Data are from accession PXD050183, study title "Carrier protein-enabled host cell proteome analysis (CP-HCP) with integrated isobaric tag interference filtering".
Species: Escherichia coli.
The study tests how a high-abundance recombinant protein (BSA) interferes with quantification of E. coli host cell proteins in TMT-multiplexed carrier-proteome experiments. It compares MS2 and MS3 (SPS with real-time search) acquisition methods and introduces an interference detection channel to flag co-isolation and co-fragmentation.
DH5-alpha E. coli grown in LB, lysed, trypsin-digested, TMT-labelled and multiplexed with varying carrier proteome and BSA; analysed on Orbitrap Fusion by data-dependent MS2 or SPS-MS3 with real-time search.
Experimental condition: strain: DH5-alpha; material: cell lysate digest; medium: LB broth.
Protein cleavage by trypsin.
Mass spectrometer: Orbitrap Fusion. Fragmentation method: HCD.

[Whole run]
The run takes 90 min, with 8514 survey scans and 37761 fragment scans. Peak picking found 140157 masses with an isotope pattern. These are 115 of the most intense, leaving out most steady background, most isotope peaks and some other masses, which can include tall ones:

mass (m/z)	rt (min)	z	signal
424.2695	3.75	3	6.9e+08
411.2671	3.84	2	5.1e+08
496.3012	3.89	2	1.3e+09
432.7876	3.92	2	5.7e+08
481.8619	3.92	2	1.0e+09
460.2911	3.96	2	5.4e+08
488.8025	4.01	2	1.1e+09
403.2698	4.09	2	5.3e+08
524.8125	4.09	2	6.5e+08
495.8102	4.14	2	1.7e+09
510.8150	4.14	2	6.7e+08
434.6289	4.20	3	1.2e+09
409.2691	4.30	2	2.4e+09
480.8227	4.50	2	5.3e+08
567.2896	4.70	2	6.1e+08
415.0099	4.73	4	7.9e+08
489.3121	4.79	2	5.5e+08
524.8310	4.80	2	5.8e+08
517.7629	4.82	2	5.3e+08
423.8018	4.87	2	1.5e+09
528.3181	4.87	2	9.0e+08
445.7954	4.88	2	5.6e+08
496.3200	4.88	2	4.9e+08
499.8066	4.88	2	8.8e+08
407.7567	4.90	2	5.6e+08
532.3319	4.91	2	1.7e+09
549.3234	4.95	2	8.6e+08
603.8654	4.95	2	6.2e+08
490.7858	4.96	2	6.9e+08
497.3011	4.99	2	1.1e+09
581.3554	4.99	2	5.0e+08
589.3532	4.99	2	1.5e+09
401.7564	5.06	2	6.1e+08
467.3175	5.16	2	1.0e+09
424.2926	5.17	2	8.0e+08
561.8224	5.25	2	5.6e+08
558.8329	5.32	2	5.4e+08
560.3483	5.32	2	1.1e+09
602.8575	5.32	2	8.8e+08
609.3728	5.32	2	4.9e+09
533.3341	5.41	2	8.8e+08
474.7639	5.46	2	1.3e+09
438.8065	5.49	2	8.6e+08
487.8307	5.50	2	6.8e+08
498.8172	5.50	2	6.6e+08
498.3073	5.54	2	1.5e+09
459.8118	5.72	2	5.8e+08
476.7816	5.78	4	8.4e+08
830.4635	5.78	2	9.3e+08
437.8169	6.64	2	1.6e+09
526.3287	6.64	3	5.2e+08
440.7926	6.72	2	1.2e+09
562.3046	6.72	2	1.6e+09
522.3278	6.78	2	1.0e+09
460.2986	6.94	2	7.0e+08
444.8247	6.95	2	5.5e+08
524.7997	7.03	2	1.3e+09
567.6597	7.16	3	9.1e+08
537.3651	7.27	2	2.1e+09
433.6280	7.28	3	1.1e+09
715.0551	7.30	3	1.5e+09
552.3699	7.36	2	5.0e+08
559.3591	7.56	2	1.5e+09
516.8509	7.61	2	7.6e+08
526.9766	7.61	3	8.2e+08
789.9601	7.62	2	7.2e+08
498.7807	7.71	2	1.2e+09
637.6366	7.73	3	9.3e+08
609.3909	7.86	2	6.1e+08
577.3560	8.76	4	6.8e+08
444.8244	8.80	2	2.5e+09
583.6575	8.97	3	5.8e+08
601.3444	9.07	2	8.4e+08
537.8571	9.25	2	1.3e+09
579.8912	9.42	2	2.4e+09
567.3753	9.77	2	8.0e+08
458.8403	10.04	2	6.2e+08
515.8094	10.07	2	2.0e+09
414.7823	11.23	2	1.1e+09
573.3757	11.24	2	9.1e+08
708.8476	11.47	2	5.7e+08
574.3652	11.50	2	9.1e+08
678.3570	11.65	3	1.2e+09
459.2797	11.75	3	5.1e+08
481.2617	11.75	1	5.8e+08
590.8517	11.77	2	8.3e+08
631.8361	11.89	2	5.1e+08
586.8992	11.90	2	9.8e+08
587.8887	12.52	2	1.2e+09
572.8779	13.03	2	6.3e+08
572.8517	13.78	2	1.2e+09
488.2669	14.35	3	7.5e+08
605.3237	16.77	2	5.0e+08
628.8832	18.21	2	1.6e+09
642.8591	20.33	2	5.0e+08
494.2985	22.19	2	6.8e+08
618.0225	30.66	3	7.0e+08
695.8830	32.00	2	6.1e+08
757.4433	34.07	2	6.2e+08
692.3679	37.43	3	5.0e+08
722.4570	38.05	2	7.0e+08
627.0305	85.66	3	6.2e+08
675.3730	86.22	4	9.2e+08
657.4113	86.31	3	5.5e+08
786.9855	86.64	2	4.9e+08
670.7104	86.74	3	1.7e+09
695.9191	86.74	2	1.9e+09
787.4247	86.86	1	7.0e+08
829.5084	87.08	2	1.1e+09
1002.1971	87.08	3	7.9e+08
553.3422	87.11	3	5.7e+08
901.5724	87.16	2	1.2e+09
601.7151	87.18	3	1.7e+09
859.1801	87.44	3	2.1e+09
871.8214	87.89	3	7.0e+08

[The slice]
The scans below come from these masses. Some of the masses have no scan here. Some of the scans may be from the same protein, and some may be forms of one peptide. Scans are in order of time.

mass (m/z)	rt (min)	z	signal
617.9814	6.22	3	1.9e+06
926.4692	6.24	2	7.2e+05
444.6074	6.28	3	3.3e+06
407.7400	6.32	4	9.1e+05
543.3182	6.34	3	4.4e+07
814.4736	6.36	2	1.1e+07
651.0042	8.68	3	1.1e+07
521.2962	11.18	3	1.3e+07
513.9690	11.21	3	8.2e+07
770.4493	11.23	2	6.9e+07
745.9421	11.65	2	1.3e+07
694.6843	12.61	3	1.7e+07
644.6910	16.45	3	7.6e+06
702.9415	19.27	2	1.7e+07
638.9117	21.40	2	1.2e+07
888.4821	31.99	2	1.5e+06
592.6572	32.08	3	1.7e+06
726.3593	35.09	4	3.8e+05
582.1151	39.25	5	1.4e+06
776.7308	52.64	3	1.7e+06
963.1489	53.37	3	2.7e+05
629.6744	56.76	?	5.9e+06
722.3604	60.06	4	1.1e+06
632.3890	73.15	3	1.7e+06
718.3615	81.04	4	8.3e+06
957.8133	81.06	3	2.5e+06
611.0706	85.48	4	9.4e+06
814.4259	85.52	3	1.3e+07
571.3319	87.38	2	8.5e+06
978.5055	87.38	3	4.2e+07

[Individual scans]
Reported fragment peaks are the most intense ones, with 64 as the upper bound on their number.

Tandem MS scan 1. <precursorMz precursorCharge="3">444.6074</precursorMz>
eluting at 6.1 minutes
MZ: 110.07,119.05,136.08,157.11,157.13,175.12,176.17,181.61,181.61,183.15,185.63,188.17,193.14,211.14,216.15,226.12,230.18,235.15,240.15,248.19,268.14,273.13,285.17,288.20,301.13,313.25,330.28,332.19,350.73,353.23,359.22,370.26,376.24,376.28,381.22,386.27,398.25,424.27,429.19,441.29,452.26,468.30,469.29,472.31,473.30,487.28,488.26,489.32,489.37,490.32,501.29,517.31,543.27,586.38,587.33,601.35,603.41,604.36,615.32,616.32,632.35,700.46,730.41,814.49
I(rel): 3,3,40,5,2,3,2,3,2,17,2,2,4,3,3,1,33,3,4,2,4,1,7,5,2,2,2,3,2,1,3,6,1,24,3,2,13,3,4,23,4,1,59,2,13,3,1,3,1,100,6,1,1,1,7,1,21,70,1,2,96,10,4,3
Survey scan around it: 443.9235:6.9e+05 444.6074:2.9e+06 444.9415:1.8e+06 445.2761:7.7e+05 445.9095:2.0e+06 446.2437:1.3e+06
Marked peaks:
y1+: 376.28
y2+: 490.32
y3+: 603.41
y4+: 700.46
y4++: 350.73
b2+: 285.17
b3+: 398.25
b4+: 469.29
b4++: 235.15
b5+: 632.35
y2-NH3+: 473.30
y3-NH3+: 586.38
b2-NH3+: 268.14
b3-NH3+: 381.22
b4-NH3+: 452.26
b5-NH3+: 615.32
a3+: 370.26
a4+: 441.29
a5+: 604.36
internal PI-CO: 183.15
internal PI: 211.14
immonium Y: 136.08
Putative IDs: {"RQLAYPINK[+229.1629]": "99%"}
Source protein: Small ribosomal subunit protein bS6 (rpsF, P0A4D1)

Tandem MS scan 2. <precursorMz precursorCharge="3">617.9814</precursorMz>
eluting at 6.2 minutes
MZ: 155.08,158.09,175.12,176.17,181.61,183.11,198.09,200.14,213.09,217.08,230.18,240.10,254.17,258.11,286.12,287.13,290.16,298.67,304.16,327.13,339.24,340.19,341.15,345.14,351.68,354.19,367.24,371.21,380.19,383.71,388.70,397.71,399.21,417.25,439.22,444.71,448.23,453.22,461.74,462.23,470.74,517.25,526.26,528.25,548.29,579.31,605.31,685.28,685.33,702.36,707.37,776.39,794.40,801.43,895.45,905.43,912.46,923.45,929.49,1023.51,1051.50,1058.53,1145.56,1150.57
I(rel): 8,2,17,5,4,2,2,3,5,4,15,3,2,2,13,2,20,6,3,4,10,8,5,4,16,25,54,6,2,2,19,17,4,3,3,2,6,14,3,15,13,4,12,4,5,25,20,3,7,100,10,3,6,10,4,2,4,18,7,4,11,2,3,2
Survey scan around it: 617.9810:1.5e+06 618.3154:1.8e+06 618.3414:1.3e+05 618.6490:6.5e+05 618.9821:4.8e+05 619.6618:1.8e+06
Marked peaks:
y1+: 175.12
y2+: 304.16
y3+: 417.25
y4+: 548.29
y5+: 605.31
y6+: 702.36
y6++: 351.68
y7+: 801.43
y8+: 929.49
y9+: 1058.53
y10+: 1145.56
b1+: 367.24
b3+: 579.31
b3++: 290.16
b4+: 707.37
b4++: 354.19
b5+: 794.40
b5++: 397.71
b6+: 923.45
b6++: 462.23
b7+: 1051.50
b7++: 526.26
b8+: 1150.57
y1-NH3+: 158.09
y2-NH3+: 287.13
y6-NH3+: 685.33
y8-NH3+: 912.46
b5-H2O+: 776.39
b5-H2O++: 388.70
b6-H2O+: 905.43
b6-H2O++: 453.22
b7-H2O++: 517.25
a1+: 339.24
a6+: 895.45
a7+: 1023.51
internal PG: 155.08
internal PD: 213.09
internal SE: 217.08
internal EQ-H2O: 240.10
internal EQ: 258.11
internal PGM: 286.12
internal QSE-H2O: 327.13
internal PDQ: 341.15
internal QSE: 345.14
internal PGMI: 399.21
internal PGMIE: 528.25
internal PDQSEQ: 685.28
Putative IDs: {"[+229.1629]-HPDQSEQVPGMIER": "99%"}
Source protein: Small ribosomal subunit protein bS6 (rpsF, P0A4D1)

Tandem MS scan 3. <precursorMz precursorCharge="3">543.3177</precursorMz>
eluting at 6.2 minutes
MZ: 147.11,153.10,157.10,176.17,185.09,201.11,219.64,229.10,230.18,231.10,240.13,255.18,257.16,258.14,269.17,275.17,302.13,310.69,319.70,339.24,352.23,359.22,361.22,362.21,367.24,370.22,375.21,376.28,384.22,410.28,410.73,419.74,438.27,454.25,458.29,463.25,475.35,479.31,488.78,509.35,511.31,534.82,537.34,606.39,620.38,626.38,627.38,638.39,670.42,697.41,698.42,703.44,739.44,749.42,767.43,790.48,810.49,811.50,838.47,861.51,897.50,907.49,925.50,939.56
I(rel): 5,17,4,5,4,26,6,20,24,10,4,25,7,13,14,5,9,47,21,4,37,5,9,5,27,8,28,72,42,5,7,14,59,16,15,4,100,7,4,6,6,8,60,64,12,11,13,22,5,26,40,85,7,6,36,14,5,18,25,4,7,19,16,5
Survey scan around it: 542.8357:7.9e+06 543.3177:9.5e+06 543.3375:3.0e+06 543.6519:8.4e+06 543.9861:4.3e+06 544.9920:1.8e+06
Marked peaks:
y1+: 376.28
y2+: 475.35
y3+: 606.39
y4+: 703.44
y4++: 352.23
y5+: 790.48
y6+: 861.51
b1+: 367.24
b2+: 438.27
b2++: 219.64
b3+: 537.34
b3++: 269.17
b4+: 638.39
b4++: 319.70
b5+: 767.43
b5++: 384.22
b6+: 838.47
b6++: 419.74
b7+: 925.50
b7++: 463.25
b4-H2O+: 620.38
b4-H2O++: 310.69
b5-H2O+: 749.42
b5-H2O++: 375.21
b6-H2O++: 410.73
b7-H2O+: 907.49
b7-H2O++: 454.25
a1+: 339.24
a2+: 410.28
a3+: 509.35
a5+: 739.44
a7+: 897.50
internal SP-CO: 157.10
internal SP: 185.09
internal PM-CO: 201.11
internal PM: 229.10
internal TE: 231.10
internal TEA: 302.13
Putative IDs: {"[+229.1629]-HAVTEASPMVK[+229.1629]": "99%"}
Source protein: Small ribosomal subunit protein bS6 (rpsF, P0A4D1)

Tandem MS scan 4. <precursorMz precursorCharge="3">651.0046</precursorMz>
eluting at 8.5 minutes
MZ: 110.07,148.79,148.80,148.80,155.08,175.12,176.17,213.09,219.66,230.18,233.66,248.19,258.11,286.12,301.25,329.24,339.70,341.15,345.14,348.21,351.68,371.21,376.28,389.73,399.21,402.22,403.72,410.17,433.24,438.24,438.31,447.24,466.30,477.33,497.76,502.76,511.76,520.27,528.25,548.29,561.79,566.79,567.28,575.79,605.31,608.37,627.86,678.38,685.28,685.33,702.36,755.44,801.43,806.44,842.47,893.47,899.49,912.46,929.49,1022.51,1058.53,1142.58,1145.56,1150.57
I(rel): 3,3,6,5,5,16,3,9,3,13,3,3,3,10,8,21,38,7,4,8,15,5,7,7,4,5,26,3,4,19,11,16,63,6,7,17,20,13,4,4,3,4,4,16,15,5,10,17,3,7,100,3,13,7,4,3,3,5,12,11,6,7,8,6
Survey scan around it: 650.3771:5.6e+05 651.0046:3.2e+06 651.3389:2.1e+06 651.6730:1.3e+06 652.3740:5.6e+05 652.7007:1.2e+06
Compared with scan 2, the neutral mass is about 99.07 Da heavier. The peaks in common include that scan's y4+, y5+, y6+, y6++, y7+, y8+, y9+ and y10+. Shifted by that mass, divided by the ion's charge: that scan's b1+ to 466.30 (b2+ here), b3+ to 678.38 (b4+ here), b3++ to 339.70 (b4++ here), b4+ to 806.44 (b5+ here), b4++ to 403.72 (b5++ here).
Marked peaks:
y1+: 175.12
y4+: 548.29
y5+: 605.31
y6+: 702.36
y6++: 351.68
y7+: 801.43
y8+: 929.49
y9+: 1058.53
y10+: 1145.56
b1+: 329.24
b2+: 466.30
b2++: 233.66
b4+: 678.38
b4++: 339.70
b5+: 806.44
b5++: 403.72
b6+: 893.47
b6++: 447.24
b7+: 1022.51
b7++: 511.76
b8+: 1150.57
b8++: 575.79
y6-NH3+: 685.33
y8-NH3+: 912.46
b6-H2O++: 438.24
b7-H2O++: 502.76
b8-H2O++: 566.79
b8-NH3++: 567.28
a1+: 301.25
a2+: 438.31
internal PG: 155.08
internal PD: 213.09
internal EQ: 258.11
internal PGM: 286.12
internal PDQ: 341.15
internal QSE: 345.14
internal PGMI: 399.21
internal PGMIE: 528.25
internal PDQSEQ: 685.28
immonium H: 110.07
Putative IDs: {"[+229.1629]-VHPDQSEQVPGMIER": "99%"}
Source protein: Small ribosomal subunit protein bS6 (rpsF, P0A4D1)

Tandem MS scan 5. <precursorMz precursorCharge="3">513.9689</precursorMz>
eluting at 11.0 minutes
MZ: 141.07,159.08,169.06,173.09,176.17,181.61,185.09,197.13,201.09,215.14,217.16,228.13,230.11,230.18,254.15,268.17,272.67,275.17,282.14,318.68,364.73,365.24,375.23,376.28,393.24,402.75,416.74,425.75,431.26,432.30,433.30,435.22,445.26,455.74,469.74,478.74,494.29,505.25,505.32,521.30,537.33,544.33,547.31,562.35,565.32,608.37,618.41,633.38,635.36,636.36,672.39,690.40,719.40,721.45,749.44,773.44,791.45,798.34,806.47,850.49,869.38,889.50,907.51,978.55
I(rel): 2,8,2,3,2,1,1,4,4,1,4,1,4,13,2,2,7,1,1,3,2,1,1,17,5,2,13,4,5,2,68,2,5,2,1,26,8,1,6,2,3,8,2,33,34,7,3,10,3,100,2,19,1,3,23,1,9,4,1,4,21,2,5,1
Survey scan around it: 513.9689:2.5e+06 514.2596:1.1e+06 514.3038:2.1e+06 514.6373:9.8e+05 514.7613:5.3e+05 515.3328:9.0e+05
Marked peaks:
y1+: 376.28
y2+: 433.30
y2++: 217.16
y3+: 562.35
y4+: 633.38
y5+: 690.40
y6+: 791.45
b1+: 393.24
b2+: 494.29
b3+: 565.32
b4+: 636.36
b5+: 749.44
b6+: 850.49
b7+: 907.51
b8+: 978.55
y3-H2O+: 544.33
y3-H2O++: 272.67
y5-H2O+: 672.39
y6-H2O+: 773.44
b3-H2O+: 547.31
b7-H2O+: 889.50
a1+: 365.24
a3+: 537.33
a4+: 608.37
a5+: 721.45
internal TG-H2O: 141.07
internal TG: 159.08
internal TA: 173.09
internal IT-H2O: 197.13
internal AE: 201.09
internal IT: 215.14
internal TGA: 230.11
Putative IDs: {"[+229.1629]-YTAAITGAEGK[+229.1629]": "99%"}
Source protein: Small ribosomal subunit protein bS6 (rpsF, P0A4D1)

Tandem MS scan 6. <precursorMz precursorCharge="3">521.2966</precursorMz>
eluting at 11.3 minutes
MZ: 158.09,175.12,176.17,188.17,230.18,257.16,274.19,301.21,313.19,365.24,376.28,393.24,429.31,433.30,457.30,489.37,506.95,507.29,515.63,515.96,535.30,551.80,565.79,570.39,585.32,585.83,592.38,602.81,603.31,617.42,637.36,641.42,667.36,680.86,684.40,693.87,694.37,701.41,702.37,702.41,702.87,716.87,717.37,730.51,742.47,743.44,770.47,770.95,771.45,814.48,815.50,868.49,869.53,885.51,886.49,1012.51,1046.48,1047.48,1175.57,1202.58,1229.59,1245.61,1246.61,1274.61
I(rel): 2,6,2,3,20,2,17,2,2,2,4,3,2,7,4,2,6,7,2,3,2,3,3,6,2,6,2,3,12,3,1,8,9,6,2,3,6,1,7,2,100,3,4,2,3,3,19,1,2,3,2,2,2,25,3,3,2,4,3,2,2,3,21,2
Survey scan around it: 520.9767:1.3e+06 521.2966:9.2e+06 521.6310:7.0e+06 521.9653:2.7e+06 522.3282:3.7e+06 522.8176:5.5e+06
Marked peaks: no assignments
Putative IDs: none found

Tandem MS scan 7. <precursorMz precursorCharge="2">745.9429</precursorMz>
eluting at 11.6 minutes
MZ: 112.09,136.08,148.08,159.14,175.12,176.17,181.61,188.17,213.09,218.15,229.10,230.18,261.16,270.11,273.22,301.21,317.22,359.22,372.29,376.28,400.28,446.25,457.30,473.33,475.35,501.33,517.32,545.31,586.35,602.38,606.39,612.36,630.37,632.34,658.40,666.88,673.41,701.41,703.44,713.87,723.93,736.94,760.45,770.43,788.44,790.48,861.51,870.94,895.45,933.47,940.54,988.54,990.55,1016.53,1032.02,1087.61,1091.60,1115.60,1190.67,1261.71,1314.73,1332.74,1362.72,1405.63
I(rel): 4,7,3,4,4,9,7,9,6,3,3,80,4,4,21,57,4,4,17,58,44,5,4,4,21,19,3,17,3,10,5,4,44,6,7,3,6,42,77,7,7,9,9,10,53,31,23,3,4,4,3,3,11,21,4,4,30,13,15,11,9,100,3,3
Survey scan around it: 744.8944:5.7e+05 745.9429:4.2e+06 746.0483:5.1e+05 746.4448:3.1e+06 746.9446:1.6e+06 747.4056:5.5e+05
Compared with scan 3, this peptide measures about 137.06 Da lighter. Recurring here: scan 3's y1+, y2+, y3+, y4+, y5+ and y6+. Shifted by that mass: scan 3's b2+ to 301.21 (b1+ here), b3+ to 400.28 (b2+ here), b4+ to 501.33 (b3+ here), b5+ to 630.37 (b4+ here), b6+ to 701.41 (b5+ here).
Marked peaks:
y1+: 376.28
y2+: 475.35
y3+: 606.39
y4+: 703.44
y5+: 790.48
y6+: 861.51
y7+: 990.55
y8+: 1091.60
y9+: 1190.67
b1+: 301.21
b2+: 400.28
b3+: 501.33
b4+: 630.37
b5+: 701.41
b6+: 788.44
b8+: 1016.53
b9+: 1115.60
b4-H2O+: 612.36
b6-H2O+: 770.43
a1+: 273.22
a2+: 372.29
a3+: 473.33
a4+: 602.38
a5+: 673.41
a6+: 760.45
a8+: 988.54
a9+: 1087.61
precursor-H2O++: 736.94
internal PM: 229.10
Putative IDs: {"[+229.1629]-AVTEASPMVK[+229.1629]": "99%"}
Source protein: Small ribosomal subunit protein bS6 (rpsF, P0A4D1)

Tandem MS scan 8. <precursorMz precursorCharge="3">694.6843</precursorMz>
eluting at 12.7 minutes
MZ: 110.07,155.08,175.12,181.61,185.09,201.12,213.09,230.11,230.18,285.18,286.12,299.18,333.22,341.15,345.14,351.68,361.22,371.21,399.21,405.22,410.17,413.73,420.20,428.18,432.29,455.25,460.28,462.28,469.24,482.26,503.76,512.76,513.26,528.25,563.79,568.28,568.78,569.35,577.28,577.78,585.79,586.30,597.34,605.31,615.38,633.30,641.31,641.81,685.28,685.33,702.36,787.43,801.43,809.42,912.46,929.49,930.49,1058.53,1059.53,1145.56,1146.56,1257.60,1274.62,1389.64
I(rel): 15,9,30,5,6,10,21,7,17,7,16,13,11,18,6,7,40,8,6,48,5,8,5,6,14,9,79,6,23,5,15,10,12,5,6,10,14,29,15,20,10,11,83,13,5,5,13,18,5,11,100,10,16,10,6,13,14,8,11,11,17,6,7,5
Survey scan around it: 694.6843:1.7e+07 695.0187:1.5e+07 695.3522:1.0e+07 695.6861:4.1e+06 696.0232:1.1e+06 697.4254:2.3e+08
Against scan 4, the neutral mass is about 131.04 Da heavier. Recurring here: scan 4's y1+, y5+, y6+, y6++, y7+, y8+, y9+ and y10+. Shifted by that mass, divided by the ion's charge: that scan's b1+ to 460.28 (b2+ here), b2+ to 597.34 (b3+ here), b2++ to 299.18 (b3++ here), b4+ to 809.42 (b5+ here), b4++ to 405.22 (b5++ here).
Marked peaks:
y1+: 175.12
y5+: 605.31
y6+: 702.36
y6++: 351.68
y7+: 801.43
y8+: 929.49
y9+: 1058.53
y10+: 1145.56
b1+: 361.22
b2+: 460.28
b3+: 597.34
b3++: 299.18
b5+: 809.42
b5++: 405.22
b6++: 469.24
b7++: 512.76
b8++: 577.28
b9++: 641.31
y6-NH3+: 685.33
y8-NH3+: 912.46
b7-H2O++: 503.76
b8-H2O++: 568.28
b8-NH3++: 568.78
a1+: 333.22
a2+: 432.29
a3+: 569.35
internal PG: 155.08
internal PD-CO: 185.09
internal PD: 213.09
internal PGM: 286.12
internal PDQ: 341.15
internal QSE: 345.14
internal PGMI: 399.21
internal PDQS: 428.18
internal PGMIE: 528.25
internal PDQSEQ: 685.28
immonium H: 110.07
b7++ isotope: 513.26
b8++ isotope: 577.78
b9++ isotope: 641.81
y8+ isotope: 930.49
Putative IDs: {"[+229.1629]-MVHPDQSEQVPGMIER": "99%"}
Source protein: Small ribosomal subunit protein bS6 (rpsF, P0A4D1)

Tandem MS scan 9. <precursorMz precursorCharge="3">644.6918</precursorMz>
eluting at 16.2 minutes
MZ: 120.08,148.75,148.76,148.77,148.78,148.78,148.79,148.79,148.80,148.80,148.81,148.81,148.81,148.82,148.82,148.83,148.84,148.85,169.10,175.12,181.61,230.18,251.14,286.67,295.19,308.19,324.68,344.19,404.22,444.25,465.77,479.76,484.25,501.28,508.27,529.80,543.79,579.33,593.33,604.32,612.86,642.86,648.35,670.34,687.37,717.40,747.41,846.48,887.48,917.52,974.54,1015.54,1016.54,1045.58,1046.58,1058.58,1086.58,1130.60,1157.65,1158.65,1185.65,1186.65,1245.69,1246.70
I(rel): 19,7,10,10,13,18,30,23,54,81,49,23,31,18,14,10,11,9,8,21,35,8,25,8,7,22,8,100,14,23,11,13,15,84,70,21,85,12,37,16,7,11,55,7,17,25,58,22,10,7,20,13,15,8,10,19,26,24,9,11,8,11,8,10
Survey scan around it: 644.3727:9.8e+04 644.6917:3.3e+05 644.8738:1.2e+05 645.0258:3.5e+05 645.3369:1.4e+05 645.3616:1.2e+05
Marked peaks:
y1+: 175.12
y4+: 404.22
y5+: 501.28
y5++: 251.14
y6+: 648.35
y6++: 324.68
y7+: 747.41
y8+: 846.48
y9+: 917.52
y10+: 974.54
y11+: 1045.58
y13+: 1245.69
b3++: 286.67
b4+: 687.37
b4++: 344.19
b6+: 887.48
b6++: 444.25
b7++: 479.76
b8+: 1015.54
b8++: 508.27
b9+: 1086.58
b9++: 543.79
b10+: 1185.65
b10++: 593.33
b11++: 642.86
y5-NH3+: 484.25
b4-NH3+: 670.34
a9+: 1058.58
a10+: 1157.65
internal PA: 169.10
immonium F: 120.08
b8+ isotope: 1016.54
y11+ isotope: 1046.58
a10+ isotope: 1158.65
b10+ isotope: 1186.65
y13+ isotope: 1246.70
Putative IDs: {"[+229.1629]-RGEDISAGAVVFPAGTR": "99%"}
Source protein: Molybdopterin molybdenumtransferase (moeA, P12281)

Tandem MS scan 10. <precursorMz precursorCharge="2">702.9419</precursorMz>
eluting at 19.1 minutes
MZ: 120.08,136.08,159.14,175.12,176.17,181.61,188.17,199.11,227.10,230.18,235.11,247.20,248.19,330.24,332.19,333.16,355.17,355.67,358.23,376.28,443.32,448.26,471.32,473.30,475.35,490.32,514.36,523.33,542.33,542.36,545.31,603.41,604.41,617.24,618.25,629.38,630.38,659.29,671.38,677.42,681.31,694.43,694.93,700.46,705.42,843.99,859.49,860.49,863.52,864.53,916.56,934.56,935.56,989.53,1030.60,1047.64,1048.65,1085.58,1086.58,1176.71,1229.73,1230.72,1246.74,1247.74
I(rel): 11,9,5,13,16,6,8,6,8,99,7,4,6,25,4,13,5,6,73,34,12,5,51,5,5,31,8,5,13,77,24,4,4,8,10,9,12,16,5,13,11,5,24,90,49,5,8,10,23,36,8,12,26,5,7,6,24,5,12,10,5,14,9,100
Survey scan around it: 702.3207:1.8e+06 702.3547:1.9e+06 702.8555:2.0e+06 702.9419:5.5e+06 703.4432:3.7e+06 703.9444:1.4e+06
Against scan 1, the neutral mass is about 73.07 Da heavier. Shared peaks include scan 1's y1+, y2+, y3+ and y4+. Shifted by that mass: scan 1's b2+ to 358.23 (b1+ here), b3+ to 471.32 (b2+ here), b4+ to 542.36 (b3+ here), b5+ to 705.42 (b4+ here).
Marked peaks:
y1+: 376.28
y2+: 490.32
y3+: 603.41
y4+: 700.46
y5+: 863.52
y6+: 934.56
y7+: 1047.64
b1+: 358.23
b2+: 471.32
b3+: 542.36
b4+: 705.42
y2-NH3+: 473.30
a1+: 330.24
a2+: 443.32
a3+: 514.36
a4+: 677.42
precursor-NH3++: 694.43
immonium Y: 136.08
Putative IDs: {"[+229.1629]-QLAYPINK[+229.1629]": "99%"}
Source protein: Small ribosomal subunit protein bS6 (rpsF, P0A4D1)

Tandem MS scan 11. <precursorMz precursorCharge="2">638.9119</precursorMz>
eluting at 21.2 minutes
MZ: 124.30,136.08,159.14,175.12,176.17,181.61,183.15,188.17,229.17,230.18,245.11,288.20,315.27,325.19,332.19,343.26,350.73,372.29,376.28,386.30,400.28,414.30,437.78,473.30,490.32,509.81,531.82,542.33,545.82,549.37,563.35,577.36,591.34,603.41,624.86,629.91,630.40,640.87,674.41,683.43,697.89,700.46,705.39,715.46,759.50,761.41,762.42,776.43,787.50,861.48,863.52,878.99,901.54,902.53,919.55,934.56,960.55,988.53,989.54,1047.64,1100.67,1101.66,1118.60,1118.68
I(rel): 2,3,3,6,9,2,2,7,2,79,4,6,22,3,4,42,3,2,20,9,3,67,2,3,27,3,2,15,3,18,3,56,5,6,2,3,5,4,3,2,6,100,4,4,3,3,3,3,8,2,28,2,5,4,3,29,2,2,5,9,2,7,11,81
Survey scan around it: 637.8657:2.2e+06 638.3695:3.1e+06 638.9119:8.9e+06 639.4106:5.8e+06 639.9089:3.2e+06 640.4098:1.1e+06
Relative to scan 1, this peptide measures about 54.99 Da lighter. The peaks in common include that scan's y1+, y2+, y3+, y4+ and y4++. Moved by the same mass: scan 1's b3+ to 343.26 (b1+ here), b4+ to 414.30 (b2+ here), b5+ to 577.36 (b3+ here).
Marked peaks:
y1+: 376.28
y2+: 490.32
y3+: 603.41
y4+: 700.46
y4++: 350.73
y5+: 863.52
y6+: 934.56
b1+: 343.26
b2+: 414.30
b3+: 577.36
b4+: 674.41
b5+: 787.50
b6+: 901.54
y2-NH3+: 473.30
y4-NH3+: 683.43
a1+: 315.27
a2+: 386.30
a3+: 549.37
a5+: 759.50
precursor-H2O++: 629.91
precursor-NH3++: 630.40
internal PIN: 325.19
immonium Y: 136.08
Putative IDs: {"[+229.1629]-LAYPINK[+229.1629]": "99%"}
Source protein: Small ribosomal subunit protein bS6 (rpsF, P0A4D1)

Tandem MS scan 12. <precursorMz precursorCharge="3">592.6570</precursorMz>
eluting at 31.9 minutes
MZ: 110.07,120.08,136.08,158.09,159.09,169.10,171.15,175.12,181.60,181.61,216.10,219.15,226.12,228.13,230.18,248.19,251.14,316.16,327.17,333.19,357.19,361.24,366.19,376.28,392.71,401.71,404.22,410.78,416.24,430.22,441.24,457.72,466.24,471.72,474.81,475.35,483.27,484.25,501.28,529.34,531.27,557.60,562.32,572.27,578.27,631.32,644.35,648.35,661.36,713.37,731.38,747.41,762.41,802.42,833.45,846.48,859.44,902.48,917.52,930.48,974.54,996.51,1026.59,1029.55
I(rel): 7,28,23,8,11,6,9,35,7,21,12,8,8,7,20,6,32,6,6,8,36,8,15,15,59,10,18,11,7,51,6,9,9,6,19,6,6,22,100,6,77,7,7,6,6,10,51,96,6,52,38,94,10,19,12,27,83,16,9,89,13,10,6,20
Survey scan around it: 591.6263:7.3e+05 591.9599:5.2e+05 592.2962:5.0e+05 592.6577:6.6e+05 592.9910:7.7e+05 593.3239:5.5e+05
Relative to scan 9, this peptide measures about 156.10 Da lighter. Recurring here: that scan's y4+, y5+, y5++, y6+, y7+, y8+, y9+ and y10+. Moved by the same mass: that scan's b4+ to 531.27 (b3+ here), b6+ to 731.38 (b5+ here), b8+ to 859.44 (b7+ here), b9+ to 930.48 (b8+ here), b10+ to 1029.55 (b9+ here).
Marked peaks:
y1+: 175.12
y3+: 333.19
y4+: 404.22
y5+: 501.28
y5++: 251.14
y6+: 648.35
y7+: 747.41
y8+: 846.48
y9+: 917.52
y10+: 974.54
b3+: 531.27
b4+: 644.35
b5+: 731.38
b6+: 802.42
b7+: 859.44
b8+: 930.48
b9+: 1029.55
y1-NH3+: 158.09
y3-NH3+: 316.16
y5-H2O+: 483.27
y5-NH3+: 484.25
y6-NH3+: 631.32
b5-H2O+: 713.37
a8+: 902.48
internal PA: 169.10
internal SAG: 216.10
internal PAG: 226.12
internal GAV: 228.13
internal PAGT: 327.17
immonium F: 120.08
Putative IDs: {"[+229.1629]-GEDISAGAVVFPAGTR": "99%"}
Source protein: Molybdopterin molybdenumtransferase (moeA, P12281)

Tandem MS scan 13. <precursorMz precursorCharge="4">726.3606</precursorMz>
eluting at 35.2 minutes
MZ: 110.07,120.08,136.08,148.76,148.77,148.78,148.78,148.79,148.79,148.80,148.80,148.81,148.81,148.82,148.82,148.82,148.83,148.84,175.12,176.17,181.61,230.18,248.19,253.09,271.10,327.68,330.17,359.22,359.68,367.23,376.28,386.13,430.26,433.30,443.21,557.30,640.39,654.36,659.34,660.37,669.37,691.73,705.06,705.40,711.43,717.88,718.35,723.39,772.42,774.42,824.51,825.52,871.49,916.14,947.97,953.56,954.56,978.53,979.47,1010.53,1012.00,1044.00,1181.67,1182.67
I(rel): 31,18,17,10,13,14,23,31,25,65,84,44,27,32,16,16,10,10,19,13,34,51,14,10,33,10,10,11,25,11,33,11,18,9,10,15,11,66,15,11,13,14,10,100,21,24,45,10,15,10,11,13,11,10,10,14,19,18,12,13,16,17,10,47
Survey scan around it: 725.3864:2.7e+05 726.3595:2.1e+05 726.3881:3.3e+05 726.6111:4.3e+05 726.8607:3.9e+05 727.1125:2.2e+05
Marked peaks:
y1+: 175.12
y6+: 718.35
y6++: 359.68
b1+: 367.23
b3+: 659.34
b3++: 330.17
b4+: 772.42
b5+: 871.49
b14++: 979.47
y9-CH4SO+: 1010.53
immonium H: 110.07
immonium F: 120.08
immonium Y: 136.08
Putative IDs: {"[+229.1629]-HYEIVFM[+15.9949]VHPDQSEQVPGM[+15.9949]IER": "85%"}
Source protein: Small ribosomal subunit protein bS6 (rpsF, P0A4D1)

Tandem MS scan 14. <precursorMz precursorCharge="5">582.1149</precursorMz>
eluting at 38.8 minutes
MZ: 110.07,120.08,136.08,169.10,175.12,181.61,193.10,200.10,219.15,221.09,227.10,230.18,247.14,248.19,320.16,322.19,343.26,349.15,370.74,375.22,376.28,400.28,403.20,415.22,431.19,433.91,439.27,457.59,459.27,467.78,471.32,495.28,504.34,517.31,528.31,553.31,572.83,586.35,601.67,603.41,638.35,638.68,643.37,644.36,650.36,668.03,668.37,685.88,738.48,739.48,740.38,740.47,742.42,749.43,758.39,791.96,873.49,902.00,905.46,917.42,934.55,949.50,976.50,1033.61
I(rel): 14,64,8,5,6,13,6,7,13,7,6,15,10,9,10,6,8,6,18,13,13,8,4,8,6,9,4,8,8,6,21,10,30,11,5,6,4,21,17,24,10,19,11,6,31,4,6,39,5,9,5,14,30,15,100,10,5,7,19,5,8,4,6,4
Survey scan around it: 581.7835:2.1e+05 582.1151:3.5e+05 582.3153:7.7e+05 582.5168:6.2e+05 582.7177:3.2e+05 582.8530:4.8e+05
Marked peaks:
y1+: 376.28
y2+: 504.34
y3+: 603.41
y4+: 740.47
y4++: 370.74
y5++: 439.27
y6+: 934.55
y6++: 467.78
y7+: 1033.61
y7++: 517.31
y9++: 650.36
y9+++: 433.91
y10++: 685.88
y10+++: 457.59
y11++: 742.42
y11+++: 495.28
y12++: 791.96
y12+++: 528.31
y13++: 873.49
y14++: 902.00
y14+++: 601.67
y15+++: 644.36
y16+++: 668.03
b1+: 343.26
b2+: 400.28
b3+: 471.32
b4+: 586.35
b5+: 643.37
b6+: 758.39
b7+: 905.46
b8+: 976.50
y6-NH3++: 459.27
y8-H2O++: 572.83
b6-H2O+: 740.38
internal GY-CO: 193.10
internal AQ: 200.10
internal GY: 221.09
internal GYV: 320.16
internal IAH: 322.19
internal QGY: 349.15
immonium H: 110.07
immonium F: 120.08
immonium Y: 136.08
y16+++ isotope: 668.37
Putative IDs: {"[+229.1629]-LGADGDFAQGYVIAHEVGHHVQK[+229.1629]": "99%"}
Source protein: Uncharacterized protein YpfJ (ypfJ, P64431)

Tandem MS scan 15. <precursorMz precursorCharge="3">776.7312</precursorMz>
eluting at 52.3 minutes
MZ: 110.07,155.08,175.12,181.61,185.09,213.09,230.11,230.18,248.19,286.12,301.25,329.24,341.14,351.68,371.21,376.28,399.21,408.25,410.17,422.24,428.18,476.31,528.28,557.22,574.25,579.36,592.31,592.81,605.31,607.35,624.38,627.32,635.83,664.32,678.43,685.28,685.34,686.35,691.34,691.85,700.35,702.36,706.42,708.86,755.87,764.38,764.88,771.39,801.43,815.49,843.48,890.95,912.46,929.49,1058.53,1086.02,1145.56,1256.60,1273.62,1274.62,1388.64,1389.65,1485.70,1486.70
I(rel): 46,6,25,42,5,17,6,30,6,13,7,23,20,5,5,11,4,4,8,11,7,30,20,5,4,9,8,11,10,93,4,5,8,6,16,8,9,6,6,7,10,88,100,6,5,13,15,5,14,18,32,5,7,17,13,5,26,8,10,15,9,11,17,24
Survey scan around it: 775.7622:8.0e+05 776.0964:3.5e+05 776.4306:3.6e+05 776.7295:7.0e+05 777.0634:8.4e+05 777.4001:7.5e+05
Against scan 8, the neutral mass is about 246.14 Da heavier. The peaks in common include scan 8's y1+, y5+, y6+, y6++, y7+, y8+, y9+ and y10+. Shifted by that mass, divided by the ion's charge: that scan's b1+ to 607.35 (b3+ here), b2+ to 706.42 (b4+ here), b3+ to 843.48 (b5+ here), b3++ to 422.24 (b5++ here), b5++ to 528.28 (b7++ here).
Marked peaks:
y1+: 175.12
y5+: 605.31
y6+: 702.36
y6++: 351.68
y7+: 801.43
y8+: 929.49
y9+: 1058.53
y10+: 1145.56
y11+: 1273.62
y12+: 1388.64
y13+: 1485.70
b1+: 329.24
b2+: 476.31
b3+: 607.35
b4+: 706.42
b5+: 843.48
b5++: 422.24
b7++: 528.28
b8++: 592.31
b9++: 635.83
b10++: 700.35
b11++: 764.38
b14++: 890.95
y6-NH3+: 685.34
y8-NH3+: 912.46
y11-NH3+: 1256.60
b9-NH3++: 627.32
b10-H2O++: 691.34
b10-NH3++: 691.85
b11-NH3++: 755.87
a1+: 301.25
a3+: 579.36
a5+: 815.49
internal PG: 155.08
internal PD-CO: 185.09
internal PD: 213.09
internal PGM: 286.12
internal PDQ: 341.14
internal PGMI: 399.21
internal PDQS: 428.18
internal PDQSE: 557.22
internal PDQSEQ: 685.28
immonium H: 110.07
b8++ isotope: 592.81
b11++ isotope: 764.88
y11+ isotope: 1274.62
y12+ isotope: 1389.65
y13+ isotope: 1486.70
Putative IDs: {"[+229.1629]-VFMVHPDQSEQVPGMIER": "99%"}
Source protein: Small ribosomal subunit protein bS6 (rpsF, P0A4D1)

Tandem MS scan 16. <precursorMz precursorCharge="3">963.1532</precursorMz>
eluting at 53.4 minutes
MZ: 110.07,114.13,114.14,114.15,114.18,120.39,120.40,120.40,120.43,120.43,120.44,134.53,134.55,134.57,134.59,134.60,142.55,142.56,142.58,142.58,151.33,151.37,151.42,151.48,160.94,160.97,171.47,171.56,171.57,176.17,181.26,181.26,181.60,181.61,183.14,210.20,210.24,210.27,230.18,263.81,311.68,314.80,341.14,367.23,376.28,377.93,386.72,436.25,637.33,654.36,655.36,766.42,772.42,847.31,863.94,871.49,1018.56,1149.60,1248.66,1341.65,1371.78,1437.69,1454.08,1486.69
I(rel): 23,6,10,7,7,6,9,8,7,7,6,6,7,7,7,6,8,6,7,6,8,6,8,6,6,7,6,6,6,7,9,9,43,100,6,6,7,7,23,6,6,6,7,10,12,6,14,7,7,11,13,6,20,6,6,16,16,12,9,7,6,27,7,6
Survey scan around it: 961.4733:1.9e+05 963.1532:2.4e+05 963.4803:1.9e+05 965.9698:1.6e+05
Marked peaks:
b1+: 367.23
b4+: 772.42
b4++: 386.72
b5+: 871.49
b5++: 436.25
b6+: 1018.56
b7+: 1149.60
b8+: 1248.66
immonium H: 110.07
Putative IDs: {"[+229.1629]-HYEIVFMVHPDQSEQVPGM[+15.9949]IER at M+1": "40%"}
Source protein: Small ribosomal subunit protein bS6 (rpsF, P0A4D1), if the peptide is right

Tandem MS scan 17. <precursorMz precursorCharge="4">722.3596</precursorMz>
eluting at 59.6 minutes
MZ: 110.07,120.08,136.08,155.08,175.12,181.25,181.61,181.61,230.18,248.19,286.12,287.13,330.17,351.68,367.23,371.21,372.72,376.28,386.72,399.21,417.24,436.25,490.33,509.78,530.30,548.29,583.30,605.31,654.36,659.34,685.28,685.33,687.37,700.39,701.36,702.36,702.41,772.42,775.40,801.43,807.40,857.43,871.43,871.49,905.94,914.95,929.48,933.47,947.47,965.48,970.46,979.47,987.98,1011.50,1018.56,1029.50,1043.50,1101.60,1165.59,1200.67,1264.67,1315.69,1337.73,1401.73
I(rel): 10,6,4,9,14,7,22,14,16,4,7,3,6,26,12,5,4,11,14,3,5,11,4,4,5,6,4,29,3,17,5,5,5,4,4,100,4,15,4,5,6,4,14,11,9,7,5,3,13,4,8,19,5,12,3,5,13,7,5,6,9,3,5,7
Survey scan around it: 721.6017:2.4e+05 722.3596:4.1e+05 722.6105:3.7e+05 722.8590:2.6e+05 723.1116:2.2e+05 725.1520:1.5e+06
Against scan 13, this peptide measures about 16.00 Da lighter. The peaks in common include scan 13's b1+, b3+, b3++, b4+, b5+, b14++ and y1+. Moved by the same mass, divided by the ion's charge: scan 13's y6+ to 702.36, y6++ to 351.68.
Marked peaks:
y1+: 175.12
y3+: 417.24
y4+: 548.29
y5+: 605.31
y6+: 702.36
y6++: 351.68
y7+: 801.43
y8+: 929.48
b1+: 367.23
b2+: 530.30
b3+: 659.34
b3++: 330.17
b4+: 772.42
b4++: 386.72
b5+: 871.49
b5++: 436.25
b6+: 1018.56
b6++: 509.78
b7+: 1165.59
b7++: 583.30
b8+: 1264.67
b9+: 1401.73
b9++: 701.36
b11++: 807.40
b12++: 871.43
b13++: 914.95
b14++: 979.47
b15++: 1043.50
y2-NH3+: 287.13
y6-NH3+: 685.33
b7-CH4SO+: 1101.60
b8-CH4SO+: 1200.67
b9-CH4SO+: 1337.73
b13-H2O++: 905.94
b14-H2O++: 970.46
internal PG: 155.08
internal PGM: 286.12
internal PGMI: 399.21
internal PDQSEQ: 685.28
immonium H: 110.07
immonium F: 120.08
immonium Y: 136.08
Putative IDs: {"[+229.1629]-HYEIVFM[+15.9949]VHPDQSEQVPGMIER": "99%"}
Source protein: Small ribosomal subunit protein bS6 (rpsF, P0A4D1)

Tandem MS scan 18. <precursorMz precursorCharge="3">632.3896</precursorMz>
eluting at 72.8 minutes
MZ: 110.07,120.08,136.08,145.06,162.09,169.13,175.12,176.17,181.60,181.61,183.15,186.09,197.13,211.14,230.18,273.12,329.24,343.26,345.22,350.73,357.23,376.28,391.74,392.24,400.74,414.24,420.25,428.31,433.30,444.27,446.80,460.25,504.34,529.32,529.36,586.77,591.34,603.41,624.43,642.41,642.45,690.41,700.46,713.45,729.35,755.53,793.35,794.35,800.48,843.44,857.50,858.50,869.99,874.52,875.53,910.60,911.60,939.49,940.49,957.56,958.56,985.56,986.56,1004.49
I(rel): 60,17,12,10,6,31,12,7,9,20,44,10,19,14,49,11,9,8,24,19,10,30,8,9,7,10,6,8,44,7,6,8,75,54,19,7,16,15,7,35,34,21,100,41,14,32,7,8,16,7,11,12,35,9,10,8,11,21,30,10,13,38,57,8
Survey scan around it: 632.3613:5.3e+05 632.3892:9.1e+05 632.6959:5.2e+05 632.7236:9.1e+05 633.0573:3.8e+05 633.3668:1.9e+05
Marked peaks:
y1+: 376.28
y2+: 433.30
y3+: 504.34
y4+: 603.41
y5+: 700.46
y5++: 350.73
y7+: 910.60
b1+: 343.26
b3+: 529.32
b4+: 642.41
b5+: 713.45
b6+: 800.48
b7+: 857.50
b8+: 985.56
a8+: 957.56
b7+ isotope: 858.50
Putative IDs: {"[+229.1629]-LADIASGQPLPVAGK[+229.1629]": "99%"}
Source protein: Molybdopterin molybdenumtransferase (moeA, P12281)

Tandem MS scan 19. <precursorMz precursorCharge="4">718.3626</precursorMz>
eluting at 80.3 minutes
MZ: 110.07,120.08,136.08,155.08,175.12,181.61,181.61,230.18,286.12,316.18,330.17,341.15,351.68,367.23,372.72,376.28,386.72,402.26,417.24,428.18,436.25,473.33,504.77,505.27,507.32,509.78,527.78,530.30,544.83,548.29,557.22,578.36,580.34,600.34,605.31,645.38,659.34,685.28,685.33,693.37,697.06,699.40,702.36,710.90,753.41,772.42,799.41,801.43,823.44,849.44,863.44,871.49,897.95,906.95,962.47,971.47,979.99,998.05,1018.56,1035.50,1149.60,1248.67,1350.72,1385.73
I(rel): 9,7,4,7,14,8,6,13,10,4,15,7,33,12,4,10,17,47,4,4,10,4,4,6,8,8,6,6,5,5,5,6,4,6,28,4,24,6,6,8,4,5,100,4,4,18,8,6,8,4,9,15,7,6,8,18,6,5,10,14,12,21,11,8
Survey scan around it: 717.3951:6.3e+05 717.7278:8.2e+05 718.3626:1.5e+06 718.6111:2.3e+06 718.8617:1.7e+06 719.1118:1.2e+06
Compared with scan 17, the neutral mass is about 15.99 Da lighter. Shared peaks include scan 17's b6++, y1+, y3+, y4+, y5+, y6+, y6++ and y7+. Shifted by that mass, divided by the ion's charge: that scan's b7+ to 1149.60, b8+ to 1248.67, b9+ to 1385.73, b9++ to 693.37, b11++ to 799.41.
Marked peaks:
y1+: 175.12
y3+: 417.24
y4+: 548.29
y5+: 605.31
y6+: 702.36
y6++: 351.68
y7+: 801.43
b1+: 367.23
b2+: 530.30
b3+: 659.34
b3++: 330.17
b4+: 772.42
b4++: 386.72
b5+: 871.49
b5++: 436.25
b6+: 1018.56
b6++: 509.78
b7+: 1149.60
b8+: 1248.67
b9+: 1385.73
b9++: 693.37
b11++: 799.41
b12++: 863.44
b13++: 906.95
b14++: 971.47
b15++: 1035.50
y6-NH3+: 685.33
b13-H2O++: 897.95
b14-H2O++: 962.47
internal PG: 155.08
internal PGM: 286.12
internal PDQ: 341.15
internal PDQS: 428.18
internal PDQSE: 557.22
internal PDQSEQ: 685.28
immonium H: 110.07
immonium F: 120.08
immonium Y: 136.08
Putative IDs: {"[+229.1629]-HYEIVFMVHPDQSEQVPGMIER": "99%"}
Source protein: Small ribosomal subunit protein bS6 (rpsF, P0A4D1)

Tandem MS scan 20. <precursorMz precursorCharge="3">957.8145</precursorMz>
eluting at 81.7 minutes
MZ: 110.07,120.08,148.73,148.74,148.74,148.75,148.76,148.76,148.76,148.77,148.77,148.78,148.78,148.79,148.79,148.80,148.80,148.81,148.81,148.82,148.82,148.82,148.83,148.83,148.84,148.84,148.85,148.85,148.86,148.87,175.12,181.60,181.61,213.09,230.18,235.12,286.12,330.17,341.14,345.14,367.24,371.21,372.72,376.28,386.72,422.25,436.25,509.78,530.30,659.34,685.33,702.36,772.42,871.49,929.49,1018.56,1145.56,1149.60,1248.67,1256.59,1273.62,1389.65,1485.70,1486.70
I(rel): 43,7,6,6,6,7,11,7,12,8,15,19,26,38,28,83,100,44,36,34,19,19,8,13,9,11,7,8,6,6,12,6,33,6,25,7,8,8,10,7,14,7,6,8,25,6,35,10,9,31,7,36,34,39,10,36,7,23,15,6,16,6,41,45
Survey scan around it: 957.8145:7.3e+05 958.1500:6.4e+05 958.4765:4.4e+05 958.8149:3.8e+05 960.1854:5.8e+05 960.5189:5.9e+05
Marked peaks:
y1+: 175.12
y6+: 702.36
y8+: 929.49
y10+: 1145.56
y11+: 1273.62
y13+: 1485.70
b1+: 367.24
b2+: 530.30
b3+: 659.34
b3++: 330.17
b4+: 772.42
b4++: 386.72
b5+: 871.49
b5++: 436.25
b6+: 1018.56
b6++: 509.78
b7+: 1149.60
b8+: 1248.67
y6-NH3+: 685.33
y11-NH3+: 1256.59
internal PGM: 286.12
internal PDQ: 341.14
internal QSE: 345.14
immonium H: 110.07
immonium F: 120.08
y13+ isotope: 1486.70
Putative IDs: {"[+229.1629]-HYEIVFMVHPDQSEQVPGMIER at M+1": "98%"}
Source protein: Small ribosomal subunit protein bS6 (rpsF, P0A4D1)

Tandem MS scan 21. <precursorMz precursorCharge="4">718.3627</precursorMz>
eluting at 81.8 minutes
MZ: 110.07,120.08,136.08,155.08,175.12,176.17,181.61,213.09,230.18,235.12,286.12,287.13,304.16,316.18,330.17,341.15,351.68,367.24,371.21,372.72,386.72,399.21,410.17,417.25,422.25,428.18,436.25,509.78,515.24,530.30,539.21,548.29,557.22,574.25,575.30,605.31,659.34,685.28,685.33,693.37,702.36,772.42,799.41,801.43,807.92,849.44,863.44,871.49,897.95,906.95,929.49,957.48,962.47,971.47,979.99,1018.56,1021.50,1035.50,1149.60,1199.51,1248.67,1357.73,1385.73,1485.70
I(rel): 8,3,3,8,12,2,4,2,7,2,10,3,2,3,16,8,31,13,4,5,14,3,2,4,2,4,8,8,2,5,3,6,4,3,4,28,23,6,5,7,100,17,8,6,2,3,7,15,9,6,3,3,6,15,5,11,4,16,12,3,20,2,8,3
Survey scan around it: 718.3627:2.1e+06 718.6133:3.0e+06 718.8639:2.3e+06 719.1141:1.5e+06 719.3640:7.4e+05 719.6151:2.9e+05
Same precursor as scan 19, but 2 min later. Shared peaks include scan 19's b15++, y1+, y3+, y4+, y5+, y6+, y6++ and y7+.
Marked peaks:
y1+: 175.12
y2+: 304.16
y3+: 417.25
y4+: 548.29
y5+: 605.31
y6+: 702.36
y6++: 351.68
y7+: 801.43
y8+: 929.49
y13+: 1485.70
b1+: 367.24
b2+: 530.30
b3+: 659.34
b3++: 330.17
b4+: 772.42
b4++: 386.72
b5+: 871.49
b5++: 436.25
b6+: 1018.56
b6++: 509.78
b7+: 1149.60
b7++: 575.30
b8+: 1248.67
b9+: 1385.73
b9++: 693.37
b11++: 799.41
b12++: 863.44
b13++: 906.95
b14++: 971.47
b15++: 1035.50
y2-NH3+: 287.13
y6-NH3+: 685.33
b13-H2O++: 897.95
b14-H2O++: 962.47
a9+: 1357.73
precursor+++: 957.48
internal PG: 155.08
internal PD: 213.09
internal HP: 235.12
internal PGM: 286.12
internal PDQ: 341.15
internal PGMI: 399.21
internal PDQS: 428.18
internal FMVH: 515.24
internal PDQSE: 557.22
internal PDQSEQ: 685.28
immonium H: 110.07
immonium F: 120.08
immonium Y: 136.08
Putative IDs: {"[+229.1629]-HYEIVFMVHPDQSEQVPGMIER": "99%"}
Source protein: Small ribosomal subunit protein bS6 (rpsF, P0A4D1)

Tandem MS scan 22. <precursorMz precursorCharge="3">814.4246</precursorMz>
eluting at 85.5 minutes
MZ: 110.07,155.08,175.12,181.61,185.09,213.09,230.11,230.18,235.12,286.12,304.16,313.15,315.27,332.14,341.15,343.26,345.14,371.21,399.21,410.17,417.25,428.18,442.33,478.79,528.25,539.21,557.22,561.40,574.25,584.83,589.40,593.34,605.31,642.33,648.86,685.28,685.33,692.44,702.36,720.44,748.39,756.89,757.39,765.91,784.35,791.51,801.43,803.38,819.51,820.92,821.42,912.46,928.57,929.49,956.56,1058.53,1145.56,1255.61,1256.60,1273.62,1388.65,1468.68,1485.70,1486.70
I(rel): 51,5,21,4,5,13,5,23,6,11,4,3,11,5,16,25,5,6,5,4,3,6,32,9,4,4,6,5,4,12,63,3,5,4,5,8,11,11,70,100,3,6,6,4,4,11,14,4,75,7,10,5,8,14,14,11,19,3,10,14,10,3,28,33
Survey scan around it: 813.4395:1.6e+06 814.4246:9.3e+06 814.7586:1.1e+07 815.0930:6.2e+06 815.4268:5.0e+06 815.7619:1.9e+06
Against scan 15, this peptide measures about 113.08 Da heavier. Recurring here: that scan's y6+, y7+, y8+, y9+, y10+, y11+, y12+ and y13+. Shifted by that mass, divided by the ion's charge: scan 15's b2+ to 589.40 (b3+ here), b3+ to 720.44 (b4+ here), b4+ to 819.51 (b5+ here), b5+ to 956.56 (b6+ here), b5++ to 478.79 (b6++ here).
Marked peaks:
y1+: 175.12
y2+: 304.16
y3+: 417.25
y5+: 605.31
y6+: 702.36
y7+: 801.43
y8+: 929.49
y9+: 1058.53
y10+: 1145.56
y11+: 1273.62
y12+: 1388.65
y13+: 1485.70
b3+: 589.40
b4+: 720.44
b5+: 819.51
b6+: 956.56
b6++: 478.79
b8++: 584.83
b9++: 648.86
b11++: 756.89
b12++: 820.92
y6-NH3+: 685.33
y8-NH3+: 912.46
y11-H2O+: 1255.61
y11-NH3+: 1256.60
y13-NH3+: 1468.68
a6+: 928.57
internal PG: 155.08
internal PD-CO: 185.09
internal PD: 213.09
internal HP: 235.12
internal PGM: 286.12
internal PDQ: 341.15
internal QSE: 345.14
internal PGMI: 399.21
internal PDQS: 428.18
internal PGMIE: 528.25
internal PDQSE: 557.22
internal PDQSEQ: 685.28
immonium H: 110.07
b11++ isotope: 757.39
b12++ isotope: 821.42
y13+ isotope: 1486.70
Putative IDs: {"[+229.1629]-IVFMVHPDQSEQVPGMIER": "99%"}
Source protein: Small ribosomal subunit protein bS6 (rpsF, P0A4D1)

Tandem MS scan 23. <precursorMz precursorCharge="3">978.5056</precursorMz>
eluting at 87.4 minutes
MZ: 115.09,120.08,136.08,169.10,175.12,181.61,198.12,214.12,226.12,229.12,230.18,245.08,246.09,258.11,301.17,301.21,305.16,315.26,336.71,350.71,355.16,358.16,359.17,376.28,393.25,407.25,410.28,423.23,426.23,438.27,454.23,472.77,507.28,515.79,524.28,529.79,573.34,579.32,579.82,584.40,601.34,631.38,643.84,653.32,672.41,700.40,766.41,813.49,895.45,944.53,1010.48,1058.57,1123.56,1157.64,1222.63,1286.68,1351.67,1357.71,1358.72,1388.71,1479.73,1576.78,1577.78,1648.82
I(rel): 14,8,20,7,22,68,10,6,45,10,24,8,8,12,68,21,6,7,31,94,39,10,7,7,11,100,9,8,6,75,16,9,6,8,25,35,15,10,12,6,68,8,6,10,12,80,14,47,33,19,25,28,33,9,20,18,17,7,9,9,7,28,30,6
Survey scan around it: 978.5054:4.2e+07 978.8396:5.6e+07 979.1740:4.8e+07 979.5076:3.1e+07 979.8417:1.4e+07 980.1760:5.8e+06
Marked peaks:
y1+: 175.12
y3+: 423.23
y4+: 524.28
y5+: 653.32
y6+: 766.41
y7+: 895.45
y8+: 1010.48
y9+: 1123.56
y10+: 1222.63
y11+: 1351.67
y12+: 1479.73
y13+: 1576.78
b1+: 301.21
b2+: 438.27
b3+: 601.34
b3++: 301.17
b4+: 700.40
b4++: 350.71
b5+: 813.49
b5++: 407.25
b6+: 944.53
b6++: 472.77
b7+: 1058.57
b7++: 529.79
b8+: 1157.64
b8++: 579.32
b9+: 1286.68
b9++: 643.84
b10+: 1357.71
y2-NH3+: 305.16
a2+: 410.28
a3+: 573.34
a4+: 672.41
internal AP: 169.10
internal PQ-CO: 198.12
internal NV: 214.12
internal PQ: 226.12
internal VE: 229.12
internal DE: 245.08
internal MN: 246.09
internal QE: 258.11
internal PQE: 355.16
internal IDE: 358.16
internal LMN: 359.17
internal PQEV: 454.23
immonium F: 120.08
immonium Y: 136.08
b8++ isotope: 579.82
b10+ isotope: 1358.72
y13+ isotope: 1577.78
Putative IDs: {"[+229.1629]-AHYVLMNVEAPQEVIDELETTFR": "99%"}
Source protein: Small ribosomal subunit protein bS6 (rpsF, P0A4D1)

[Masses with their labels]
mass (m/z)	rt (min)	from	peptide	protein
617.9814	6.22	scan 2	[+229.1629]-HPDQSEQVPGMIER	rpsF
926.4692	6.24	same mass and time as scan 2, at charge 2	[+229.1629]-HPDQSEQVPGMIER	rpsF
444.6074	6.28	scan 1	RQLAYPINK[+229.1629]	rpsF
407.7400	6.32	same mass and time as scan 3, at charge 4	[+229.1629]-HAVTEASPMVK[+229.1629]	rpsF
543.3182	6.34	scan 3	[+229.1629]-HAVTEASPMVK[+229.1629]	rpsF
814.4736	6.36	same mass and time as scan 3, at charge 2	[+229.1629]-HAVTEASPMVK[+229.1629]	rpsF
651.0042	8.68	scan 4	[+229.1629]-VHPDQSEQVPGMIER	rpsF
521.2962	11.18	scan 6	no label	-
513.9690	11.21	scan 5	[+229.1629]-YTAAITGAEGK[+229.1629]	rpsF
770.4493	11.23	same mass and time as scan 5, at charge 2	[+229.1629]-YTAAITGAEGK[+229.1629]	rpsF
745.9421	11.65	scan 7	[+229.1629]-AVTEASPMVK[+229.1629]	rpsF
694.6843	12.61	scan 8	[+229.1629]-MVHPDQSEQVPGMIER	rpsF
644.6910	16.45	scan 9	[+229.1629]-RGEDISAGAVVFPAGTR	moeA
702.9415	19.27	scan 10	[+229.1629]-QLAYPINK[+229.1629]	rpsF
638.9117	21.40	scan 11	[+229.1629]-LAYPINK[+229.1629]	rpsF
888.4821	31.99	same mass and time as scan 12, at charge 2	[+229.1629]-GEDISAGAVVFPAGTR	moeA
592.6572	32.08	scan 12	[+229.1629]-GEDISAGAVVFPAGTR	moeA
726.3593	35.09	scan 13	[+229.1629]-HYEIVFM[+15.9949]VHPDQSEQVPGM[+15.9949]IER	rpsF
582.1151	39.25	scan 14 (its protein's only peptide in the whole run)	[+229.1629]-LGADGDFAQGYVIAHEVGHHVQK[+229.1629]	ypfJ (rests on one peptide)
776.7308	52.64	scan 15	[+229.1629]-VFMVHPDQSEQVPGMIER	rpsF
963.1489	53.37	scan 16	[+229.1629]-HYEIVFMVHPDQSEQVPGM[+15.9949]IER at M+1 (only a guess)	rpsF, if the peptide is right
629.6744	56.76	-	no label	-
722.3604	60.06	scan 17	[+229.1629]-HYEIVFM[+15.9949]VHPDQSEQVPGMIER	rpsF
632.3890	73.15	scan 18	[+229.1629]-LADIASGQPLPVAGK[+229.1629]	moeA
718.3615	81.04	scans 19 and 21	[+229.1629]-HYEIVFMVHPDQSEQVPGMIER	rpsF
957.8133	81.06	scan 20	[+229.1629]-HYEIVFMVHPDQSEQVPGMIER at M+1	rpsF
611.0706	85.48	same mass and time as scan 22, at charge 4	[+229.1629]-IVFMVHPDQSEQVPGMIER	rpsF
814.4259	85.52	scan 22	[+229.1629]-IVFMVHPDQSEQVPGMIER	rpsF
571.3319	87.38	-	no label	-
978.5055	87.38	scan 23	[+229.1629]-AHYVLMNVEAPQEVIDELETTFR	rpsF

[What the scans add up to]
- Scans 1, 2, 3, 4, 5, 7, 8, 10, 11, 13, 15, 17, 19, 20, 21, 22 and 23: 13 peptides of Small ribosomal subunit protein bS6 (rpsF, P0A4D1). These scans cover residues 3-35, 45-53, 57-79 and 94-104 of its 131 residues. Scan 16 may belong here too.
- Scans 9, 12 and 18: 3 peptides of Molybdopterin molybdenumtransferase (moeA, P12281). These scans cover residues 65-79 and 139-155 of its 411 residues.